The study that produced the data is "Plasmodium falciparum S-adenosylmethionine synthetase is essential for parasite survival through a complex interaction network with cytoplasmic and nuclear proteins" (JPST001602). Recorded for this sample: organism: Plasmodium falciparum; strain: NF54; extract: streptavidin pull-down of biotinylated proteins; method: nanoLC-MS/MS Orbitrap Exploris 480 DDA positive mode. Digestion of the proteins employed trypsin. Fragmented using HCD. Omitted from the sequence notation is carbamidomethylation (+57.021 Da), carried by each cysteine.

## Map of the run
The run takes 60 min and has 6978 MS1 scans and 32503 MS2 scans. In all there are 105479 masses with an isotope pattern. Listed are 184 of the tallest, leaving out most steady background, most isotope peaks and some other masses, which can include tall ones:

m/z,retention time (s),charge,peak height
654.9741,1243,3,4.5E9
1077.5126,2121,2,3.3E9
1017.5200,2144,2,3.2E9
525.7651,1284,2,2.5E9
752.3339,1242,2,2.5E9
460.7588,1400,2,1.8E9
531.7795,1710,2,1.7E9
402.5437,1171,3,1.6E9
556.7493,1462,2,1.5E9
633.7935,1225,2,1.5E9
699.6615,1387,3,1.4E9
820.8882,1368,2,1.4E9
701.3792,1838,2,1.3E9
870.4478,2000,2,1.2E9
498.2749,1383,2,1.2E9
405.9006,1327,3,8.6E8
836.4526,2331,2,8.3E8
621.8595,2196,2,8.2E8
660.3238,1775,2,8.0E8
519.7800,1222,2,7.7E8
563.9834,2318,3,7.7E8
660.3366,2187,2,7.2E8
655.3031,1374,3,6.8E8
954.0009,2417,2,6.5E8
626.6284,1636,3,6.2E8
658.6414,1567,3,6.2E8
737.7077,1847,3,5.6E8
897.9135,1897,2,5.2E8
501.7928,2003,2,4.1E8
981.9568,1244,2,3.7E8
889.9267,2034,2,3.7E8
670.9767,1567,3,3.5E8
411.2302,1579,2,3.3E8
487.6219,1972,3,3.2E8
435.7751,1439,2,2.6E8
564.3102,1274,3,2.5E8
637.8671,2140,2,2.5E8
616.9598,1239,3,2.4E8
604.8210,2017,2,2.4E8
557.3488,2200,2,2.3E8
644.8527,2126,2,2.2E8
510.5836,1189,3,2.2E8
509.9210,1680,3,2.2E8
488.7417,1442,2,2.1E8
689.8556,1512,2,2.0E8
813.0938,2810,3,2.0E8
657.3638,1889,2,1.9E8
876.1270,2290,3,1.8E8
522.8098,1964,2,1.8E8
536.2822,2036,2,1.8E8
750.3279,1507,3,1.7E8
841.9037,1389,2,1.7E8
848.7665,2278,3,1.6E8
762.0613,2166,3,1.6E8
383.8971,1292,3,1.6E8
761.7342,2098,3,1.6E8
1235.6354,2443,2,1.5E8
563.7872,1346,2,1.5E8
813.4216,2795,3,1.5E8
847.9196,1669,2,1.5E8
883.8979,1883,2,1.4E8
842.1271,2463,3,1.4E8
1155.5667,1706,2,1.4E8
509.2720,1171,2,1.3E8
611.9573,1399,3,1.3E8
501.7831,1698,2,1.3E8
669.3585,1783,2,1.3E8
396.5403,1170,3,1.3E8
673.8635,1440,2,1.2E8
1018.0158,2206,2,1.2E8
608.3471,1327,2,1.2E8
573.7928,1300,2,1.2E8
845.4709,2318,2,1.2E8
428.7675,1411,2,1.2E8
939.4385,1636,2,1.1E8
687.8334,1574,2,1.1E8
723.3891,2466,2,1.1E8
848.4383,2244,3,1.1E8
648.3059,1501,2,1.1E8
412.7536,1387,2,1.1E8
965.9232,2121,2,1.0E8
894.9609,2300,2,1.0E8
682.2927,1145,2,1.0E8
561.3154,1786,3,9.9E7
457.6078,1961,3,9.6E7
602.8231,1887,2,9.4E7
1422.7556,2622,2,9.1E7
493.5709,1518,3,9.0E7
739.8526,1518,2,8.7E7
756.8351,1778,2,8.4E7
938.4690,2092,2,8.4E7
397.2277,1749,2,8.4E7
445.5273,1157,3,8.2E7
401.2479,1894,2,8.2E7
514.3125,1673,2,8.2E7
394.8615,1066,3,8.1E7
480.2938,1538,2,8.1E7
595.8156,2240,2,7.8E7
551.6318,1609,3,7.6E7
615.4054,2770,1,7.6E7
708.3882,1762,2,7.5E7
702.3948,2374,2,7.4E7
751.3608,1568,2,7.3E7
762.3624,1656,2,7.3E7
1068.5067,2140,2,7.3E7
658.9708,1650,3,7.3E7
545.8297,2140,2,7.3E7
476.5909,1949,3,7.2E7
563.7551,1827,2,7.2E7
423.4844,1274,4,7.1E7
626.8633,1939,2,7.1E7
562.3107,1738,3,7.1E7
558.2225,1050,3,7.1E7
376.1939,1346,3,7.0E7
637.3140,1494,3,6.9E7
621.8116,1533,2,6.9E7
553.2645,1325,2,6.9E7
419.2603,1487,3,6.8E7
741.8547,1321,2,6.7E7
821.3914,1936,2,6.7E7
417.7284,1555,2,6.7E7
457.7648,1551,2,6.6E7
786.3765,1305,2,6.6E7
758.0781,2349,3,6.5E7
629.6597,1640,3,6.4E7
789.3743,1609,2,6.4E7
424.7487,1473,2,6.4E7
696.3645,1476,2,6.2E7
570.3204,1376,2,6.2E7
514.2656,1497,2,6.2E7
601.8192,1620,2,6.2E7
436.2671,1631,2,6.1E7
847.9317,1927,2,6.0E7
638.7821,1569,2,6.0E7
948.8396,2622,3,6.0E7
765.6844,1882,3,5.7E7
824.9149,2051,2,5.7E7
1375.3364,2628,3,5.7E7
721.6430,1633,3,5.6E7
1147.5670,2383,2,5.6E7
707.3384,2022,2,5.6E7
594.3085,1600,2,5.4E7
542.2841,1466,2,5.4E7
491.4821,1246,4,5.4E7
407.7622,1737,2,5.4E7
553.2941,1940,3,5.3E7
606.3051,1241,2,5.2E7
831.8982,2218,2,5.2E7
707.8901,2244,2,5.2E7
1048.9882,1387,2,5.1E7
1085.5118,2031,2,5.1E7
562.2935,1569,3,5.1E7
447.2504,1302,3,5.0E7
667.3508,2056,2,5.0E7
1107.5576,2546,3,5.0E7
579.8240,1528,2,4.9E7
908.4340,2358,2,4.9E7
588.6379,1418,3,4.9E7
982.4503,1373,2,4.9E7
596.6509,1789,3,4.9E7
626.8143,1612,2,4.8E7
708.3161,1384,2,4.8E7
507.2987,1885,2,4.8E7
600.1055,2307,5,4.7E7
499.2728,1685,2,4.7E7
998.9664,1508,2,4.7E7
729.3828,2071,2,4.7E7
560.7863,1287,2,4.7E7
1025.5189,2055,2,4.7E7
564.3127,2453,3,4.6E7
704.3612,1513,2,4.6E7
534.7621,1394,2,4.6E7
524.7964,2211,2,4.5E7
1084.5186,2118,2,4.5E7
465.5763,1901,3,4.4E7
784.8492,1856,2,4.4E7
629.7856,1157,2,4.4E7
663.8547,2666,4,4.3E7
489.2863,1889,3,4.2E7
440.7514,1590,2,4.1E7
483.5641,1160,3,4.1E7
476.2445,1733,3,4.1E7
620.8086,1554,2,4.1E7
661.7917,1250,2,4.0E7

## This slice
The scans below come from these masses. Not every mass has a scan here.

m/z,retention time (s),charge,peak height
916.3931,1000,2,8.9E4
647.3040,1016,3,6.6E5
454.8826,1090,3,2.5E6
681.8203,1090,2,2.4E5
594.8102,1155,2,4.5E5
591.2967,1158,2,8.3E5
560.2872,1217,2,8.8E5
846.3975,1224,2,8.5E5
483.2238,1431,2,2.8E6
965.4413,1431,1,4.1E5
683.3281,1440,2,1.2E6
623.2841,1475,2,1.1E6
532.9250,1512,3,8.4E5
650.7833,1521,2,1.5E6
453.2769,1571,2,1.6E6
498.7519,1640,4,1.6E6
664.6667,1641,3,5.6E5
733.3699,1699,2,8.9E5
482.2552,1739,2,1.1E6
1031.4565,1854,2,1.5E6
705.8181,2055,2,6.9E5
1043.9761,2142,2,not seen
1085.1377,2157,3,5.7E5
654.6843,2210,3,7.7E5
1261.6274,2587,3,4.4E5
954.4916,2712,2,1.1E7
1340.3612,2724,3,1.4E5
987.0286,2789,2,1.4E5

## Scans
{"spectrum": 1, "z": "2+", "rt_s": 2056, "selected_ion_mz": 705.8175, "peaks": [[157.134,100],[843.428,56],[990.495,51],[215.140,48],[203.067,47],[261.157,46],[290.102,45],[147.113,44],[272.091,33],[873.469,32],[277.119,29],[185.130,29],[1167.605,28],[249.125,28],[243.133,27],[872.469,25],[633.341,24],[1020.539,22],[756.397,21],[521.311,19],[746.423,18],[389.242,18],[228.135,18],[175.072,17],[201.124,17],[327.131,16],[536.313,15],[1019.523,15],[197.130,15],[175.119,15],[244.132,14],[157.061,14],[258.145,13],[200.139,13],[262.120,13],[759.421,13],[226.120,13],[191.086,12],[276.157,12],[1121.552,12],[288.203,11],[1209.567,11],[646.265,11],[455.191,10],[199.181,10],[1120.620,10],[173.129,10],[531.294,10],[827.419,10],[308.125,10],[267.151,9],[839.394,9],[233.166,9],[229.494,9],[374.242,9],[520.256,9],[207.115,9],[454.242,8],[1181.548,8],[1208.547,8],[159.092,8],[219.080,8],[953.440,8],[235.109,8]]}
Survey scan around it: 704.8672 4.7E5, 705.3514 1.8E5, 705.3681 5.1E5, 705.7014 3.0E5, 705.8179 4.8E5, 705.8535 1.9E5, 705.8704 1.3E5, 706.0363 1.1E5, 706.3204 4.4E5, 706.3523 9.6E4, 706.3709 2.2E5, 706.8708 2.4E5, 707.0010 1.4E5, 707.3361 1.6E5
Top candidate: SDSMFSGYFLEK
Probability correct: 0.99
What each peak is:
147.113,y1
175.072,a2
203.067,b2
258.145,y2-H2O
272.091,b3-H2O
276.157,y2
290.102,b3
308.125,SGY internal
389.242,y3
455.191,FSGY internal
536.313,y4
756.397,y6
843.428,y7
990.495,y8
1121.552,y9
Likely co-fragmented peptide: ECFNLILNCVK/2 at m/z 705.35, with y4 520.256, y5 633.341, y6 746.423, y9 1120.620

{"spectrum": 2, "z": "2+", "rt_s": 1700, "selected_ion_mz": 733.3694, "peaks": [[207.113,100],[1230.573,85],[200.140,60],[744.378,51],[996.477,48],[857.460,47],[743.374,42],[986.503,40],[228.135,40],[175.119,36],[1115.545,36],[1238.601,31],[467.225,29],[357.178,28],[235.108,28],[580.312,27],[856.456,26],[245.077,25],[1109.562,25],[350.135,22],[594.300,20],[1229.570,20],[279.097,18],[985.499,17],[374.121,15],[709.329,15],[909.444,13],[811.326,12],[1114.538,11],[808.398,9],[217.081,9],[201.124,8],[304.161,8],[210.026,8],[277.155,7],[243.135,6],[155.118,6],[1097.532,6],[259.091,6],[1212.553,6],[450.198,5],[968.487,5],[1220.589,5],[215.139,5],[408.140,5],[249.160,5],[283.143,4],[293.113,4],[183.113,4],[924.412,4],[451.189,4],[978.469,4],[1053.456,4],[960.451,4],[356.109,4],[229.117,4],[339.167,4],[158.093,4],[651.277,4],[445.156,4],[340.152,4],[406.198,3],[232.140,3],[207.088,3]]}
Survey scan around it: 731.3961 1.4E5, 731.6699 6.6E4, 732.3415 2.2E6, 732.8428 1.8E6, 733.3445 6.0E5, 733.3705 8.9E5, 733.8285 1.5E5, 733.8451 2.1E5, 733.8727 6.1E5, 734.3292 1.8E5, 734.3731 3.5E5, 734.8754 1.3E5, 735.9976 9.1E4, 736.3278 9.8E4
Top candidate: NIEISTVDSFQGR
Probability correct: 0.99
What each peak is:
158.093,y1-NH3
175.119,y1
200.140,a2
228.135,b2
232.140,y2
339.167,b3-H2O
340.152,b3-NH3
357.178,b3
594.300,y5
709.329,y6
808.398,y7
909.444,y8
978.469,y9-H2O
996.477,y9
1109.562,y10
1220.589,y11-H2O
1238.601,y11
Likely co-fragmented peptide: AYDEELYIYER/2 at m/z 732.34, with b2 235.108, y2 304.161, b3 350.135, y3 467.225, y4 580.312, y5 743.374, y6 856.456, y7 985.499, y8 1114.538, y9 1229.570

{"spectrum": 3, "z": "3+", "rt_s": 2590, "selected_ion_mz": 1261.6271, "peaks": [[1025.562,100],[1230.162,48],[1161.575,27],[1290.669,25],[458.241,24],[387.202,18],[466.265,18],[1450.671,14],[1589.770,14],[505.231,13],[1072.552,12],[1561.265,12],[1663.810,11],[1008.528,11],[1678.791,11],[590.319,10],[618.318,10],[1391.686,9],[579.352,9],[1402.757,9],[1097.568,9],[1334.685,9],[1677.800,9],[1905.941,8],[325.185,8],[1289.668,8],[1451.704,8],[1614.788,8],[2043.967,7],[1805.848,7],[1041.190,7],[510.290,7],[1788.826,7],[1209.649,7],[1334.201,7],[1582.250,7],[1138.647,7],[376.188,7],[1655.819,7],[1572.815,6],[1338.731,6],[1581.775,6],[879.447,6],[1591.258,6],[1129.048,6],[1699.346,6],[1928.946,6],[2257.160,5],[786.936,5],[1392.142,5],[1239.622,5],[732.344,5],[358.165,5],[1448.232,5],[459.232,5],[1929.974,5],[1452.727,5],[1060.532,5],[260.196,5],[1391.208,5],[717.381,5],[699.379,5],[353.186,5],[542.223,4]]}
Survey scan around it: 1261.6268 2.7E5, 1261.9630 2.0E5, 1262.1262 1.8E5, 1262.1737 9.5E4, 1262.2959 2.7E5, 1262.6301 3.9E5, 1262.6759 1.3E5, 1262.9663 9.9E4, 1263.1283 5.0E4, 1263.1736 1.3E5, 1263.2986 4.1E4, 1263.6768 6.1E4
Top candidate: SLWAFGPENNSPNILVDDSLFQETNKENLYSIK
Probability correct: 0.90
What each peak is:
260.196,y2
325.185,PNI internal
387.202,b3
458.241,b4
510.290,y4
542.223,PENNS internal
1209.649,y10
1290.669,y22 2+
1334.201,y23 2+
1391.208,y24 2+
1448.232,y25 2+
1450.671,b26-NH3 2+
1561.265,y27 2+
1589.770,y28 2+
1928.946,y16
2043.967,y17

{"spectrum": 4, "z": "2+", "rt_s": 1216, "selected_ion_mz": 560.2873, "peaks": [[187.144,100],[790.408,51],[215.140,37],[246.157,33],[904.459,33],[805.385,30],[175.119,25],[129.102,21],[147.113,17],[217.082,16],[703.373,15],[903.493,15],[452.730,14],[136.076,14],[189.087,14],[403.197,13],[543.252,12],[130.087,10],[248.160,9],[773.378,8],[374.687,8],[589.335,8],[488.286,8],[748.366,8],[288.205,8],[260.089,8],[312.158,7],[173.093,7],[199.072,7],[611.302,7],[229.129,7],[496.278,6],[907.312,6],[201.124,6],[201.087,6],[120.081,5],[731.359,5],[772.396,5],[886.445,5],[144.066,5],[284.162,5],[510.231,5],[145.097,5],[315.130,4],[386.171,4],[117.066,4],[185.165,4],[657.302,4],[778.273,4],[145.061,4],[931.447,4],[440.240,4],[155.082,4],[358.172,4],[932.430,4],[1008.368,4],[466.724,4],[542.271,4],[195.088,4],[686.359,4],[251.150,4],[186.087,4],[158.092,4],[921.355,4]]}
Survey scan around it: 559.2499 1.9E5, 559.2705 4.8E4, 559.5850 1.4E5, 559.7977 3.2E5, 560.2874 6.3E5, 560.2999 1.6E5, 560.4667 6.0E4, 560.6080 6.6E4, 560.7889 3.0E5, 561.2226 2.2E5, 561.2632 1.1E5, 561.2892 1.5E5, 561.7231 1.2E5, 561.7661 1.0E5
Top candidate: DTLSNTAEIR
Probability correct: 0.99
What each peak is:
158.092,y1-NH3
175.119,y1
189.087,a2
199.072,b2-H2O
217.082,b2
288.205,y2
312.158,b3-H2O
488.286,y4
589.335,y5
686.359,y6-NH3
703.373,y6
772.396,y7-H2O
773.378,y7-NH3
790.408,y7
903.493,y8

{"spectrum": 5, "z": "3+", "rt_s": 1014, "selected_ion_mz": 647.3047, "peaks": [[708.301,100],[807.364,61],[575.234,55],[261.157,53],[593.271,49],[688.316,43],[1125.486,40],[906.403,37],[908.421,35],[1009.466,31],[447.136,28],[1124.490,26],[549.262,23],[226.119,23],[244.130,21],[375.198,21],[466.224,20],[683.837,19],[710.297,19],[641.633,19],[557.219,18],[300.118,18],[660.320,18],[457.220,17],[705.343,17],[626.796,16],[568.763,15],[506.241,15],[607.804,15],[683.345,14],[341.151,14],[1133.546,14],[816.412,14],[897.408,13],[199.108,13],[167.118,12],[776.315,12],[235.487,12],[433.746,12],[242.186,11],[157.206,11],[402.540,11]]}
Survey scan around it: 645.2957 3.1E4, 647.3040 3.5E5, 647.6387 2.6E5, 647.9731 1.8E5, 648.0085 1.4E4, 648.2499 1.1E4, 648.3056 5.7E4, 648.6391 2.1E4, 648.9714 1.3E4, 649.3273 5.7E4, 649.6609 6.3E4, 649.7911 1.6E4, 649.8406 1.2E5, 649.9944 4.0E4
Top candidate: KSDEDIKDTTVDSMNNK
Probability correct: 0.99
What each peak is:
199.108,b2-NH3
242.186,IK internal
244.130,y2-NH3
261.157,y2
375.198,y3
447.136,SDED internal
457.220,b8-H2O 2+
466.224,b8 2+
506.241,y4
557.219,b5-H2O
575.234,b5
593.271,y5
607.804,b11-H2O 2+
626.796,y11 2+
641.633,precursor-NH3 3+
660.320,a6
683.345,y12 2+
688.316,b6
708.301,y6
807.364,y7
816.412,b7
897.408,b16 2+
906.403,y16 2+
908.421,y8
1009.466,y9
1124.490,y10
1133.546,b10

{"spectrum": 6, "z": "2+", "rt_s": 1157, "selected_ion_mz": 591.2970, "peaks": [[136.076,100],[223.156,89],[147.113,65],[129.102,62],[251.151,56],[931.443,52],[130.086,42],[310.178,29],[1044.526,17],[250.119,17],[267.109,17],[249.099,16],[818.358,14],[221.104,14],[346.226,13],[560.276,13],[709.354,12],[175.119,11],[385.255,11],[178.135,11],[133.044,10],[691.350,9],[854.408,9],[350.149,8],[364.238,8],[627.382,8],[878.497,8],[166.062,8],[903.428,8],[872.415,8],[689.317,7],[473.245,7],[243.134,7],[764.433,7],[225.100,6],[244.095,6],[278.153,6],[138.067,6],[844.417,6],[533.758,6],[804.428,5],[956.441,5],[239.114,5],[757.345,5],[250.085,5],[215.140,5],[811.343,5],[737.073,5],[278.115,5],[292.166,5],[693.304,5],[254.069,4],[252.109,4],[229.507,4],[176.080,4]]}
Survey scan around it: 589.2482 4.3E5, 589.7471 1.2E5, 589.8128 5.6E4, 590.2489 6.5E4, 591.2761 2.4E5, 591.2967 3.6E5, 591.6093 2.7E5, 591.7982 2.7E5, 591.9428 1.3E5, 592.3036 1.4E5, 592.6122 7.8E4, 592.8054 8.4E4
Top candidate: HIIEESYYK
Probability correct: 0.99
What each peak is:
129.102,y1-H2O
130.086,y1-NH3
136.076,Imm-Y
147.113,y1
215.140,IE-CO internal
223.156,a2
243.134,IE internal
251.151,b2
292.166,y2-H2O
310.178,y2
346.226,b3-H2O
364.238,b3
473.245,y3
560.276,y4
689.317,y5
691.350,b6-H2O
709.354,b6
818.358,y6
844.417,a7
854.408,b7-H2O
872.415,b7
931.443,y7
1044.526,y8

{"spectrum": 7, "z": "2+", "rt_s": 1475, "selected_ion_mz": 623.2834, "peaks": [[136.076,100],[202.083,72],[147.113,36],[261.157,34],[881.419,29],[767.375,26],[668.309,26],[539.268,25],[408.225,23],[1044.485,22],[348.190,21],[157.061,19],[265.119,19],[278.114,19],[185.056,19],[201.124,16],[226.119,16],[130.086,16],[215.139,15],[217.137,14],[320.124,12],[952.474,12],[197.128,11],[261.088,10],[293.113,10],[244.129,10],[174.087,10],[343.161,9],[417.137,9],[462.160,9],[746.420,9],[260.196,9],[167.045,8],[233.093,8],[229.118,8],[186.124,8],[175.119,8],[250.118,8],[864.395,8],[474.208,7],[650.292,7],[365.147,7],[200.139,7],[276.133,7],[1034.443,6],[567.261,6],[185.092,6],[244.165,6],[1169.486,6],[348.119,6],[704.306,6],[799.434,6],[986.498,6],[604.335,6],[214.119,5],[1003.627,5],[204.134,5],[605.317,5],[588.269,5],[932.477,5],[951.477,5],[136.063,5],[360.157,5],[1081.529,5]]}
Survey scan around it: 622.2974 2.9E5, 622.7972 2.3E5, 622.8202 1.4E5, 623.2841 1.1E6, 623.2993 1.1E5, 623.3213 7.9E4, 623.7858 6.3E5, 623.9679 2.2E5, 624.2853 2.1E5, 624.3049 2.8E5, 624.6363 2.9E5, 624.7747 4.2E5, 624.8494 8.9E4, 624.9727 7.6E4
Top candidate: SNYNVEMFNK
Probability correct: 0.99
What each peak is:
130.086,y1-NH3
136.076,Imm-Y
147.113,y1
174.087,a2
185.056,b2-NH3
186.124,NV-CO internal
201.124,VE-CO internal
202.083,b2
214.119,NV internal
229.118,VE internal
244.129,y2-NH3
250.118,NY-CO internal
261.157,y2
278.114,NY internal
343.161,NVE internal
348.119,b3-NH3
360.157,VEM internal
365.147,b3
408.225,y3
462.160,b4-NH3
539.268,y4
650.292,y5-H2O
668.309,y5
767.375,y6
864.395,y7-NH3
881.419,y7
1044.485,y8

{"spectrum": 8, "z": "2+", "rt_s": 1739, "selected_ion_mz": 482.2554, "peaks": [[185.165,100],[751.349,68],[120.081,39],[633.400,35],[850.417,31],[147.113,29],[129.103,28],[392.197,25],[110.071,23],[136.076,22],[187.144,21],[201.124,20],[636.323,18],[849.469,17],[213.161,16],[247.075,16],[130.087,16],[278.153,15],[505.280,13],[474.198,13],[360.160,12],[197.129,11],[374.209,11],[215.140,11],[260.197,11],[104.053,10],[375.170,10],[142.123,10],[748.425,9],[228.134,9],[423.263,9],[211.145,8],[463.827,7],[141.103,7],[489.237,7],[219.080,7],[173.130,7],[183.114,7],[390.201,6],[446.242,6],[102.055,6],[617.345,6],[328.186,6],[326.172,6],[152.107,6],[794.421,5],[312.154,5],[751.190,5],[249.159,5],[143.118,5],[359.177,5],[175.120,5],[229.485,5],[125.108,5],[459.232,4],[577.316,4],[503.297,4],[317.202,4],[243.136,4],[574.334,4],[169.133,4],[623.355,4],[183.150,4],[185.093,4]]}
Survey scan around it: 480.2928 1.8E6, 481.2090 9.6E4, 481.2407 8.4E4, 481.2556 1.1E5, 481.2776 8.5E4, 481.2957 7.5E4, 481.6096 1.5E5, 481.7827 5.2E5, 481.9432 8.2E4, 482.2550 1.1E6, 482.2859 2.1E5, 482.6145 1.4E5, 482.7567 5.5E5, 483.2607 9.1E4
Top candidate: IVDMLNMK
Probability correct: 0.99
What each peak is:
104.053,Imm-M
129.103,y1-H2O
130.087,y1-NH3
147.113,y1
185.165,a2
213.161,b2
219.080,DM-CO internal
228.134,LN internal
247.075,DM internal
278.153,y2
328.186,b3
359.177,MLN internal
360.160,DML internal
375.170,y3-NH3
392.197,y3
459.232,b4
505.280,y4
636.323,y5
751.349,y6
850.417,y7

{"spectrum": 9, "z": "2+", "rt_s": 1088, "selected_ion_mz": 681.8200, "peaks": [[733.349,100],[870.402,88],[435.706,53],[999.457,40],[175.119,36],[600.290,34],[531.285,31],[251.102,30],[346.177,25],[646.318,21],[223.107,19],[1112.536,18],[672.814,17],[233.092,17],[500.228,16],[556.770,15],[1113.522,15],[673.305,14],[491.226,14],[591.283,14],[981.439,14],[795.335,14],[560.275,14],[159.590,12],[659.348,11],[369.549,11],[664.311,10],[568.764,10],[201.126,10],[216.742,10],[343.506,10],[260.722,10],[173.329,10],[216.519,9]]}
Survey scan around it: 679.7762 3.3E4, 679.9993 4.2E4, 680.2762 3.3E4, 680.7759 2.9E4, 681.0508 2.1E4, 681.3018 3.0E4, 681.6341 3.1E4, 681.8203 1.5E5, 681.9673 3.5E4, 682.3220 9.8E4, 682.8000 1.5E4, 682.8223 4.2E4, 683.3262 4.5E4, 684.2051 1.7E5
Top candidate: YSLEHSDNIER
Probability correct: 0.99
What each peak is:
175.119,y1
223.107,a2
233.092,b2-H2O
251.102,b2
346.177,b3-H2O
435.706,y7 2+
491.226,y8-H2O 2+
500.228,y8 2+
531.285,y4
556.770,y9 2+
591.283,y10-H2O 2+
600.290,y10 2+
646.318,y5
672.814,precursor-H2O 2+
673.305,precursor-NH3 2+
733.349,y6
870.402,y7
981.439,y8-H2O
999.457,y8
1112.536,y9

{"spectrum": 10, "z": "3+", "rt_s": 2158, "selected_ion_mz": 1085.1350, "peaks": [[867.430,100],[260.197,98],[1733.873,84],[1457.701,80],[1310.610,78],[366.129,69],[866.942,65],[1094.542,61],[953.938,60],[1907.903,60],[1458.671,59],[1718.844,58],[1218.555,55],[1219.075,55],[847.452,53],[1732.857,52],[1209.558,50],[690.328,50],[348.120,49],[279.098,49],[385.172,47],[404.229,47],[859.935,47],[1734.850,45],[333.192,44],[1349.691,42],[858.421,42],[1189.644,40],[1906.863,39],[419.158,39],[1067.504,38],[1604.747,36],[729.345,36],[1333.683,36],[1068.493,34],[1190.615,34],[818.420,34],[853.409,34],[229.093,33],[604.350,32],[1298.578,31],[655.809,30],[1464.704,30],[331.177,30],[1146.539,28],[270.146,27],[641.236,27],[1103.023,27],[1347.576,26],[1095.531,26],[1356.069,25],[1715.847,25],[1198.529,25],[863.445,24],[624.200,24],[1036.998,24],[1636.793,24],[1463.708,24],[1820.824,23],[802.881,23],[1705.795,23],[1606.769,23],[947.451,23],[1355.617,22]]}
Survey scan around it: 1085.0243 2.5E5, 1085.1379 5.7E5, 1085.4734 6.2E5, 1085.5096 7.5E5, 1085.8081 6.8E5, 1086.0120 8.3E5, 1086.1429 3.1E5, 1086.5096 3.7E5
Top candidate: SNNNNNCGSSANISNTFFTDFEKGEEDLK
Probability correct: 0.90
What each peak is:
260.197,y2
641.236,b6-NH3
655.809,y11 2+
690.328,y6
729.345,y12 2+
802.881,y13 2+
818.420,y7
853.409,y14 2+
947.451,y8
953.938,y16 2+
1067.504,y18 2+
1094.542,y9
1103.023,y19 2+
1146.539,y20 2+
1209.558,y10
1218.555,y22 2+
1298.578,y23 2+
1310.610,y11
1355.617,y24 2+
1457.701,y12
1604.747,y13
1705.795,y14
1906.863,y16

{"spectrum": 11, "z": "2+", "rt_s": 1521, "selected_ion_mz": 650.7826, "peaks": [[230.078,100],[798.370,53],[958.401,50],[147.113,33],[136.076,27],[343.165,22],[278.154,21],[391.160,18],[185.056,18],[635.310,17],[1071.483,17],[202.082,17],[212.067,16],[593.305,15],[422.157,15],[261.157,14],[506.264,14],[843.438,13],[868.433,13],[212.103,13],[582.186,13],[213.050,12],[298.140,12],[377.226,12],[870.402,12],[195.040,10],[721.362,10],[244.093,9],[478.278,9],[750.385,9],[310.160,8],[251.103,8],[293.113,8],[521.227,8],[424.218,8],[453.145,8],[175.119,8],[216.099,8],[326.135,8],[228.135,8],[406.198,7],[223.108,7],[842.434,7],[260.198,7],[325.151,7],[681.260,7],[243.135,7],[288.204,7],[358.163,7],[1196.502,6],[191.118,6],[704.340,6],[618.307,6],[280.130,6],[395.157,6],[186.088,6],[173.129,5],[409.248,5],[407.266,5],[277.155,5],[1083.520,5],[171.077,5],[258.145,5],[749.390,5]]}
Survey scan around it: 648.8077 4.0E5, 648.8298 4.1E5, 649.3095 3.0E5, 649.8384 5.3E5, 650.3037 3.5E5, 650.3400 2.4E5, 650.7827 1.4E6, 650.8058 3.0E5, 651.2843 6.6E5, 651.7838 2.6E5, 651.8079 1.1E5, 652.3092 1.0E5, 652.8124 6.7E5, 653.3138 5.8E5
Top candidate: DNLCYEEVMK
Probability correct: 0.99
What each peak is:
136.076,Imm-Y
147.113,y1
202.082,a2
212.067,b2-H2O
213.050,b2-NH3
228.135,NL internal
230.078,b2
278.154,y2
293.113,YE internal
325.151,b3-H2O
326.135,b3-NH3
343.165,b3
358.163,EEV internal
377.226,y3
422.157,YEE internal
453.145,CYE internal
506.264,y4
521.227,YEEV internal
582.186,CYEE internal
635.310,y5
798.370,y6
958.401,y7
1071.483,y8

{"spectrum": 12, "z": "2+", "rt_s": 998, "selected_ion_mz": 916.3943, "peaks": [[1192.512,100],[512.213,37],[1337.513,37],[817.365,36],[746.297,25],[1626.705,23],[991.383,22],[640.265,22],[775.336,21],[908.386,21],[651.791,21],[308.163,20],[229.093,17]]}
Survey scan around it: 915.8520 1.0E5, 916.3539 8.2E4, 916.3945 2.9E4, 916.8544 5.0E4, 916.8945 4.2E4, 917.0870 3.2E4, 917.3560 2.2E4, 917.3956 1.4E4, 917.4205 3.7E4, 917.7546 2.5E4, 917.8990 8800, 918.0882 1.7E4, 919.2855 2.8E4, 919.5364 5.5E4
Top candidate: (-17.03)-QATNNQPYDYNNHNR
Probability correct: 0.60
What each peak is:
229.093,NN internal
512.213,b5
640.265,b6
651.791,y10-H2O 2+
817.365,y6
1192.512,y9

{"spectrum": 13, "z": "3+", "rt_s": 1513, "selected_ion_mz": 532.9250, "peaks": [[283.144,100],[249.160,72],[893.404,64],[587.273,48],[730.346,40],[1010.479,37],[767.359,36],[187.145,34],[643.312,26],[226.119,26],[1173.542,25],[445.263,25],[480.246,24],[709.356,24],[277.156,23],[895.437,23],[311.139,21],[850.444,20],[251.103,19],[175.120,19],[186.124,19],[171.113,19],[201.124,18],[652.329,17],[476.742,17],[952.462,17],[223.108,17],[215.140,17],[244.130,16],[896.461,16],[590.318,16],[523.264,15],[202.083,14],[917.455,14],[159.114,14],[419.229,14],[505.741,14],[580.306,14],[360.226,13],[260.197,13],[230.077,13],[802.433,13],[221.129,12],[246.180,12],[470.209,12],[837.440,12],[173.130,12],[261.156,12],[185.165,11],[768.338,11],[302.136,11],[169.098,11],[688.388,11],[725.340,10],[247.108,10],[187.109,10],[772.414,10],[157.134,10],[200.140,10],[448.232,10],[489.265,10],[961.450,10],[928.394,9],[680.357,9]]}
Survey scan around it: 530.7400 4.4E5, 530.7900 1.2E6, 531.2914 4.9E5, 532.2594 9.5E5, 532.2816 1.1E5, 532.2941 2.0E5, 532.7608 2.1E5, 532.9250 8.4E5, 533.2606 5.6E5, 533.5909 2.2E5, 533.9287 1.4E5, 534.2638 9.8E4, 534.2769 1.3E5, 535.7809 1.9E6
Top candidate: FYIYDKDYENVK
Probability correct: 0.99
What each peak is:
246.180,y2
283.144,a2
311.139,b2
360.226,y3
448.232,y7 2+
489.265,y4
505.741,y8 2+
587.273,y9 2+
652.329,y5
725.340,y11 2+
767.359,y6
895.437,y7
928.394,b7-NH3
1010.479,y8
1173.542,y9

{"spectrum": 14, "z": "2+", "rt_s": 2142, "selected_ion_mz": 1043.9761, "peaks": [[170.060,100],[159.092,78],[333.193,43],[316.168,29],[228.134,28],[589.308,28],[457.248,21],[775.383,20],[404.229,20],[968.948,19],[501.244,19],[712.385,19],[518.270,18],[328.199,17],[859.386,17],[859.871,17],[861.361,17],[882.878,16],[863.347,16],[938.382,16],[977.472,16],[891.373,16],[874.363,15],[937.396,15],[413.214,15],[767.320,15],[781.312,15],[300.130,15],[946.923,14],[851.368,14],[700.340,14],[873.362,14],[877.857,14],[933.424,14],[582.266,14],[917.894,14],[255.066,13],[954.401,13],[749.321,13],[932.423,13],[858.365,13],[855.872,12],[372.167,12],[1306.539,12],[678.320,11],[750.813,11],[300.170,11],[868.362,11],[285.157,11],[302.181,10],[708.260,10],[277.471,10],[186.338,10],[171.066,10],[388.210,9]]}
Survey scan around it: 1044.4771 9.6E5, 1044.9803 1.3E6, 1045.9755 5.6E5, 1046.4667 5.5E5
Top candidate: no confident match

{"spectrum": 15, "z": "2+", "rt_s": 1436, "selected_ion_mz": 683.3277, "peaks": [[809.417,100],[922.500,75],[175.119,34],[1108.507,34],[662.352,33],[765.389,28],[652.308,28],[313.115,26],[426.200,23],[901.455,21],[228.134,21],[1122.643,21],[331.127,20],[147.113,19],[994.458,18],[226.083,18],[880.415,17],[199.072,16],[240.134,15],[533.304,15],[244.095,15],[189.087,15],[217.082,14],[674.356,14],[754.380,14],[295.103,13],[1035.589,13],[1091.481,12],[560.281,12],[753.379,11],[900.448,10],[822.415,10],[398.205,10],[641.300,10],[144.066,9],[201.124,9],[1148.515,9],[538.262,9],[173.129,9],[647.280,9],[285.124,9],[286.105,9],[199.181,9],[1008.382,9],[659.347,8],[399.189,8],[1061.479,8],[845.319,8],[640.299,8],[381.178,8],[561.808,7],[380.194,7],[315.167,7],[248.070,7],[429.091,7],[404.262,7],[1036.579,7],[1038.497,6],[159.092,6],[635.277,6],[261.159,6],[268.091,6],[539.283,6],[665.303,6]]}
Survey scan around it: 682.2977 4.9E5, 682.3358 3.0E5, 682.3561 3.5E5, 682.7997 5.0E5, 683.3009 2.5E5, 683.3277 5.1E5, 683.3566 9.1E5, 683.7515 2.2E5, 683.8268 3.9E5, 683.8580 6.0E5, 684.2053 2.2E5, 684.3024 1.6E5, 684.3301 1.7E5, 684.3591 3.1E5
Top candidate: GSINNDINSFER
Probability correct: 0.99
What each peak is:
175.119,y1
240.134,b3-H2O
315.167,SIN internal
538.262,y4
635.277,y5-NH3
652.308,y5
765.389,y6
880.415,y7
994.458,y8
1091.481,y9-NH3
1108.507,y9

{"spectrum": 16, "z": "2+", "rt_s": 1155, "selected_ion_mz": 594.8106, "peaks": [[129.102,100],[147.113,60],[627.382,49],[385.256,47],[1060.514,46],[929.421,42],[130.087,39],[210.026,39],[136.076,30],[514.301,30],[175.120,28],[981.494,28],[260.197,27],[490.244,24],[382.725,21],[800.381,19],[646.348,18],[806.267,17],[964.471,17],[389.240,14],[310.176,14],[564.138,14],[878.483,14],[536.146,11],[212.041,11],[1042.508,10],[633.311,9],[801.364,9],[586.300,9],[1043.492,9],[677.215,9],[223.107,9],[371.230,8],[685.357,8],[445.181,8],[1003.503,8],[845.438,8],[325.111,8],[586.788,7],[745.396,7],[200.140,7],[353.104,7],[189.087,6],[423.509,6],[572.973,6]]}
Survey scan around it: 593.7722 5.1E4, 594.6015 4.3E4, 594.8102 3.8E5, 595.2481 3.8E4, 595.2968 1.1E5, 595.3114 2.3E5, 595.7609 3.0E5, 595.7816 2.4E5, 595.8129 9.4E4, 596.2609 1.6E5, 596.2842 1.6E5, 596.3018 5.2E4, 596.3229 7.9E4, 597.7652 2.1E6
Top candidate: KGEQLEDELK
Probability correct: 0.99
What each peak is:
129.102,y1-H2O
130.087,y1-NH3
147.113,y1
260.197,y2
371.230,y3-H2O
389.240,y3
586.300,precursor-NH3 2+
633.311,y5
685.357,b6
800.381,b7
929.421,b8
1003.503,y8
1042.508,b9
1043.492,y9-NH3
1060.514,y9

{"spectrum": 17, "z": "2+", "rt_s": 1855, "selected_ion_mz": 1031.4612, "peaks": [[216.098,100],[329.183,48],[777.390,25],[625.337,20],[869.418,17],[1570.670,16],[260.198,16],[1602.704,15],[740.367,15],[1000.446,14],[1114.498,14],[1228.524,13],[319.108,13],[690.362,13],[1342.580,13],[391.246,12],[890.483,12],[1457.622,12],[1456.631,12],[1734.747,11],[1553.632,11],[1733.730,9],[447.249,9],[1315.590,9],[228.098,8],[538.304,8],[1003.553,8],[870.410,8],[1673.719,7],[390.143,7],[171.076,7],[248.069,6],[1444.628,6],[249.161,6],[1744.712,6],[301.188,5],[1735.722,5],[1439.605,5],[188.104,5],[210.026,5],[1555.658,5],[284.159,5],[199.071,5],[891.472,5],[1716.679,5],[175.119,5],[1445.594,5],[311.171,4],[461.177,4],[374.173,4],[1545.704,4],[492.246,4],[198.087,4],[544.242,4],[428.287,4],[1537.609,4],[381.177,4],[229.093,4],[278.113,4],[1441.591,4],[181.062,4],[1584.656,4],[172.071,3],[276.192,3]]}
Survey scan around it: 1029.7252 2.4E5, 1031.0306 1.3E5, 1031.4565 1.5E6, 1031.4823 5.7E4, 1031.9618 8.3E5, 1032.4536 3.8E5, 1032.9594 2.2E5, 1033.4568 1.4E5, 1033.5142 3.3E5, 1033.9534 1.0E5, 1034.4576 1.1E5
Top candidate: TNLYNNNNNMEDSFMIK
Probability correct: 0.99
What each peak is:
188.104,a2
198.087,b2-H2O
199.071,b2-NH3
216.098,b2
229.093,NN internal
260.198,y2
278.113,YN internal
301.188,a3
311.171,b3-H2O
329.183,b3
492.246,b4
538.304,y4
625.337,y5
740.367,y6
869.418,y7
1000.446,y8
1114.498,y9
1228.524,y10
1342.580,y11
1439.605,y12-NH3
1456.631,y12
1457.622,y12 13C
1553.632,y13-NH3
1570.670,y13
1733.730,y14
1734.747,y14 13C

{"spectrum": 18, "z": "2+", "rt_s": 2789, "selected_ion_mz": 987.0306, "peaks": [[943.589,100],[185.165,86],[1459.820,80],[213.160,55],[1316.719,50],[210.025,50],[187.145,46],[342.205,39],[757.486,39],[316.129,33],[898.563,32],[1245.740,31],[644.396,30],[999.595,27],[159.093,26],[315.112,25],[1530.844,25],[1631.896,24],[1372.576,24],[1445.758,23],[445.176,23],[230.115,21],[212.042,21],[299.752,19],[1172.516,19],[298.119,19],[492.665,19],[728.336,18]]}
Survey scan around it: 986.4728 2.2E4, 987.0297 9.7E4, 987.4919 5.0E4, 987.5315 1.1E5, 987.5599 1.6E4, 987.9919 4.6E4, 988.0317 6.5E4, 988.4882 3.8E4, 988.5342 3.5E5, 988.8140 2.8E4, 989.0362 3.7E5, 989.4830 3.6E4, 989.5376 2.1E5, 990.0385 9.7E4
Top candidate: LVEWENCVSVIEAAILK
Probability correct: 0.90
What each peak is:
159.093,Imm-W
185.165,a2
213.160,b2
298.119,EW-H2O internal
316.129,EW internal
342.205,b3
445.176,EWE internal
644.396,y6
757.486,y7
943.589,y9
1316.719,y12
1445.758,y13

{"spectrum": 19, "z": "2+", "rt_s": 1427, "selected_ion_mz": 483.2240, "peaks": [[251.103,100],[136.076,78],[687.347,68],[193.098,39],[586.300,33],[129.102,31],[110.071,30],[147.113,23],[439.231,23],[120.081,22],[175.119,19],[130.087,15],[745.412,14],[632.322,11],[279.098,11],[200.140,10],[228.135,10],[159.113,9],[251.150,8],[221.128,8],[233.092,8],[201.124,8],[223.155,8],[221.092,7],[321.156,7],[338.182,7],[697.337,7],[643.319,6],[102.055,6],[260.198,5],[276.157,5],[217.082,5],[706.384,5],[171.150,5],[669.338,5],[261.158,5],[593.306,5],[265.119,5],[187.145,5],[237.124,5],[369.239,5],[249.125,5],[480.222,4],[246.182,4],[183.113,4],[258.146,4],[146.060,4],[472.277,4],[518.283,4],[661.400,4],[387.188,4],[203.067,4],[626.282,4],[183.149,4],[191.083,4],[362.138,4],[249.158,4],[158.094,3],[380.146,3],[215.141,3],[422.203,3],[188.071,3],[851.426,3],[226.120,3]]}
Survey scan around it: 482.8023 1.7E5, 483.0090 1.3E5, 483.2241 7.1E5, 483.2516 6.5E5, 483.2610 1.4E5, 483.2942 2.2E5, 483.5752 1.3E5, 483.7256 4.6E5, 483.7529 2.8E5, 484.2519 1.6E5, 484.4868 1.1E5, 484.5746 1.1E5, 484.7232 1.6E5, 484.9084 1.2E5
Top candidate: DYTFTYR
Probability correct: 0.99
What each peak is:
120.081,Imm-F
136.076,Imm-Y
158.094,y1-NH3
175.119,y1
221.128,TF-CO internal
237.124,YT-CO internal
249.125,TF internal
251.103,a2
265.119,YT internal
279.098,b2
321.156,y2-NH3
338.182,y2
362.138,b3-H2O
380.146,b3
422.203,y3-NH3
439.231,y3
586.300,y4
669.338,y5-H2O
687.347,y5

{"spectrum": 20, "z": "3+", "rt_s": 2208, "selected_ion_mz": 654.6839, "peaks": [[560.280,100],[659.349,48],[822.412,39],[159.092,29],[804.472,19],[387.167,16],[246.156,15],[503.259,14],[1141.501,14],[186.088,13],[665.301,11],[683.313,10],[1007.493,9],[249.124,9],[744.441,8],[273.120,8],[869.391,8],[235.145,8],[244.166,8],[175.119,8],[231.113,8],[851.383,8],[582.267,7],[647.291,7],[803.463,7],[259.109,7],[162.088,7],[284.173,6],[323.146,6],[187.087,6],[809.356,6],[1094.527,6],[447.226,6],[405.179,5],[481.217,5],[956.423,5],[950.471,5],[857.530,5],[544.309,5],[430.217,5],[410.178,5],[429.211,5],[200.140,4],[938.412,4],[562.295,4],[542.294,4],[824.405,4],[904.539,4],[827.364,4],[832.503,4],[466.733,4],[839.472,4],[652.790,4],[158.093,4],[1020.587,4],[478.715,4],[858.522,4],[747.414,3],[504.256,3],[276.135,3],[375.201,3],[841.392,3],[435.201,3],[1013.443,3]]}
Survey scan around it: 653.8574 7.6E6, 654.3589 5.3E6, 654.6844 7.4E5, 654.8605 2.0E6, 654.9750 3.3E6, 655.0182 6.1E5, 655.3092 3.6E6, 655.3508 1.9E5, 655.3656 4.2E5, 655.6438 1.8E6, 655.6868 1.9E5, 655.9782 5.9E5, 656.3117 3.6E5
Top candidate: QTLIENNEYLFSIIHK
Probability correct: 0.55
What each peak is:
284.173,y2
744.441,y6
857.530,y7
1020.587,y8
Likely co-fragmented peptide: NAHSATTWSGQYVGGAEAR/3 at m/z 654.98, with y1 175.119, b2 186.088, y2 246.156, b3 323.146, y3 375.201, b4 410.178, b5 481.217, y5 503.259, y6 560.280, b6 582.267, y7 659.349, b7 683.313, y8 822.412, b8 869.391, y9 950.471, b9 956.423, y10 1007.493, b10 1013.443, y11 1094.527, b11 1141.501

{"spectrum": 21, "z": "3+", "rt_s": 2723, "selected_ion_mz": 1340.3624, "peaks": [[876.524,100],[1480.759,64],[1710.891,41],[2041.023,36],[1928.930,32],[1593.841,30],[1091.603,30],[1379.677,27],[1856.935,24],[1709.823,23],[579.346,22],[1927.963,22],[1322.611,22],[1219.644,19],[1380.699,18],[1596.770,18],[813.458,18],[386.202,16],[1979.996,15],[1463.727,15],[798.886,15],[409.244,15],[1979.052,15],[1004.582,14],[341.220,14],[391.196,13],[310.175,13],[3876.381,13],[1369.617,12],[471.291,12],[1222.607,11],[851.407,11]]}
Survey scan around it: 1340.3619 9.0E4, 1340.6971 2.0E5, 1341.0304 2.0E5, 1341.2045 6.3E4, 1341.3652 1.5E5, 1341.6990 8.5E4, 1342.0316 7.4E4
Top candidate: IINYLNEEQNHIDIFAIGTNLITCQSQPSLGLVYK
Probability correct: 0.90
What each peak is:
310.175,y2
341.220,b3
386.202,IGTN internal
391.196,INY internal
409.244,y3
579.346,y5
798.886,b13 2+
876.524,y8
1004.582,y9
1091.603,y10
1379.677,y12
1463.727,b12-H2O
1480.759,y13
1593.841,y14
1596.770,b13
1709.823,b14
1856.935,b15
1927.963,b16
1979.052,y18
2041.023,b17

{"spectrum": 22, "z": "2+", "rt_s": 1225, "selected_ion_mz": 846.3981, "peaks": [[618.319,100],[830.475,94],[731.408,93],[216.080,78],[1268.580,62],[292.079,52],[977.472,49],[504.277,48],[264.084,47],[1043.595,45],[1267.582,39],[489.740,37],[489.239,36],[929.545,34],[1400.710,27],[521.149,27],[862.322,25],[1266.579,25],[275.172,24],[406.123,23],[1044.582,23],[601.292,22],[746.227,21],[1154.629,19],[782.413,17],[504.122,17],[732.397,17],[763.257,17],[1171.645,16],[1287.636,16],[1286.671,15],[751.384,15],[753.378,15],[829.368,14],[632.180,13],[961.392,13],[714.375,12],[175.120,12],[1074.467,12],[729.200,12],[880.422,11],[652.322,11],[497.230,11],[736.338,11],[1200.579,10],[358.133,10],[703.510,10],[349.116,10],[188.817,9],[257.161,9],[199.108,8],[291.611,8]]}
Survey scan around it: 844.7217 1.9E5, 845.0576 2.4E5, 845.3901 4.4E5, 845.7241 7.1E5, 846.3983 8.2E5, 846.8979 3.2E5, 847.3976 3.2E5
Top candidate: CMNDQNVVINTQQK
Probability correct: 0.99
What each peak is:
257.161,y2-H2O
264.084,a2
275.172,y2
292.079,b2
406.123,b3
504.122,b4-NH3
504.277,y4
521.149,b4
601.292,y5-NH3
618.319,y5
632.180,b5-NH3
714.375,y6-NH3
731.408,y6
746.227,b6-NH3
763.257,b6
830.475,y7
862.322,b7
929.545,y8
961.392,b8
1043.595,y9
1074.467,b9
1154.629,y10-NH3
1171.645,y10
1286.671,y11
1400.710,y12

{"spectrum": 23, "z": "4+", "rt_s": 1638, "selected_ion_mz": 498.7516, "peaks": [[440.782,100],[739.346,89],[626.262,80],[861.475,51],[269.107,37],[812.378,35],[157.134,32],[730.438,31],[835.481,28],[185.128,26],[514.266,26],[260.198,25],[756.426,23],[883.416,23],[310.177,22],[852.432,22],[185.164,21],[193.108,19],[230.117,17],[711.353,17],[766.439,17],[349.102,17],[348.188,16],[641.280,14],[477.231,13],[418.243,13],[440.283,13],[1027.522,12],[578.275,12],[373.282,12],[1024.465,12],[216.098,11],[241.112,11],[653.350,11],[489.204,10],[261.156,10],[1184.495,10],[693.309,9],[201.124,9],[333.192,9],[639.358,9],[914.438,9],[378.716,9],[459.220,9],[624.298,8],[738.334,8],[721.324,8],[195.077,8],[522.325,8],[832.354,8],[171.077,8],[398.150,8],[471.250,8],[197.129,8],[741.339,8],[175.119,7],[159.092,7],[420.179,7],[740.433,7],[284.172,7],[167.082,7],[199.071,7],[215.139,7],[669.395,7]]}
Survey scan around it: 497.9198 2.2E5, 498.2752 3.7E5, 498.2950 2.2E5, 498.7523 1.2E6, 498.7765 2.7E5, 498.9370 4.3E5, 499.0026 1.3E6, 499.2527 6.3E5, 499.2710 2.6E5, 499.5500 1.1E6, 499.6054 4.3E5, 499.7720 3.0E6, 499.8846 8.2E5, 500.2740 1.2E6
Top candidate: VKHDETFGLVQNFESNK
Probability correct: 0.90
What each peak is:
230.117,y4-H2O 2+
261.156,y2
348.188,y3
459.220,y4-H2O
477.231,y4
514.266,b9 2+
624.298,y5
914.438,b8
1027.522,b9

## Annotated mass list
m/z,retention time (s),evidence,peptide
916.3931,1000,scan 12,(-17.03)-QATNNQPYDYNNHNR (uncertain)
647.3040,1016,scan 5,KSDEDIKDTTVDSMNNK
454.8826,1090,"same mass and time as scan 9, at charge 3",YSLEHSDNIER
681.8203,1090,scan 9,YSLEHSDNIER
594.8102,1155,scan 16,KGEQLEDELK
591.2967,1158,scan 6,HIIEESYYK
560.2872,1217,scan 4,DTLSNTAEIR
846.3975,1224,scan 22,CMNDQNVVINTQQK
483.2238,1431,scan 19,DYTFTYR
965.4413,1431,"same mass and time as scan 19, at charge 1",DYTFTYR
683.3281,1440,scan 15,GSINNDINSFER
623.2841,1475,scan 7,SNYNVEMFNK
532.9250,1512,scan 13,FYIYDKDYENVK
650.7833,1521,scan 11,DNLCYEEVMK
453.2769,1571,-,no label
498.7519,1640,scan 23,VKHDETFGLVQNFESNK
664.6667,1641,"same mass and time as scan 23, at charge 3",VKHDETFGLVQNFESNK
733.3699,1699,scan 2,NIEISTVDSFQGR
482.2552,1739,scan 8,IVDMLNMK
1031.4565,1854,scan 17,TNLYNNNNNMEDSFMIK
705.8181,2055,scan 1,SDSMFSGYFLEK
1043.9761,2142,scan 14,no label
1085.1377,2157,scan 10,SNNNNNCGSSANISNTFFTDFEKGEEDLK
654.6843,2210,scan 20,QTLIENNEYLFSIIHK (uncertain)
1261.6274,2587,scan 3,SLWAFGPENNSPNILVDDSLFQETNKENLYSIK
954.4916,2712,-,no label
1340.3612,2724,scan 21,IINYLNEEQNHIDIFAIGTNLITCQSQPSLGLVYK
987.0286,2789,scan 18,LVEWENCVSVIEAAILK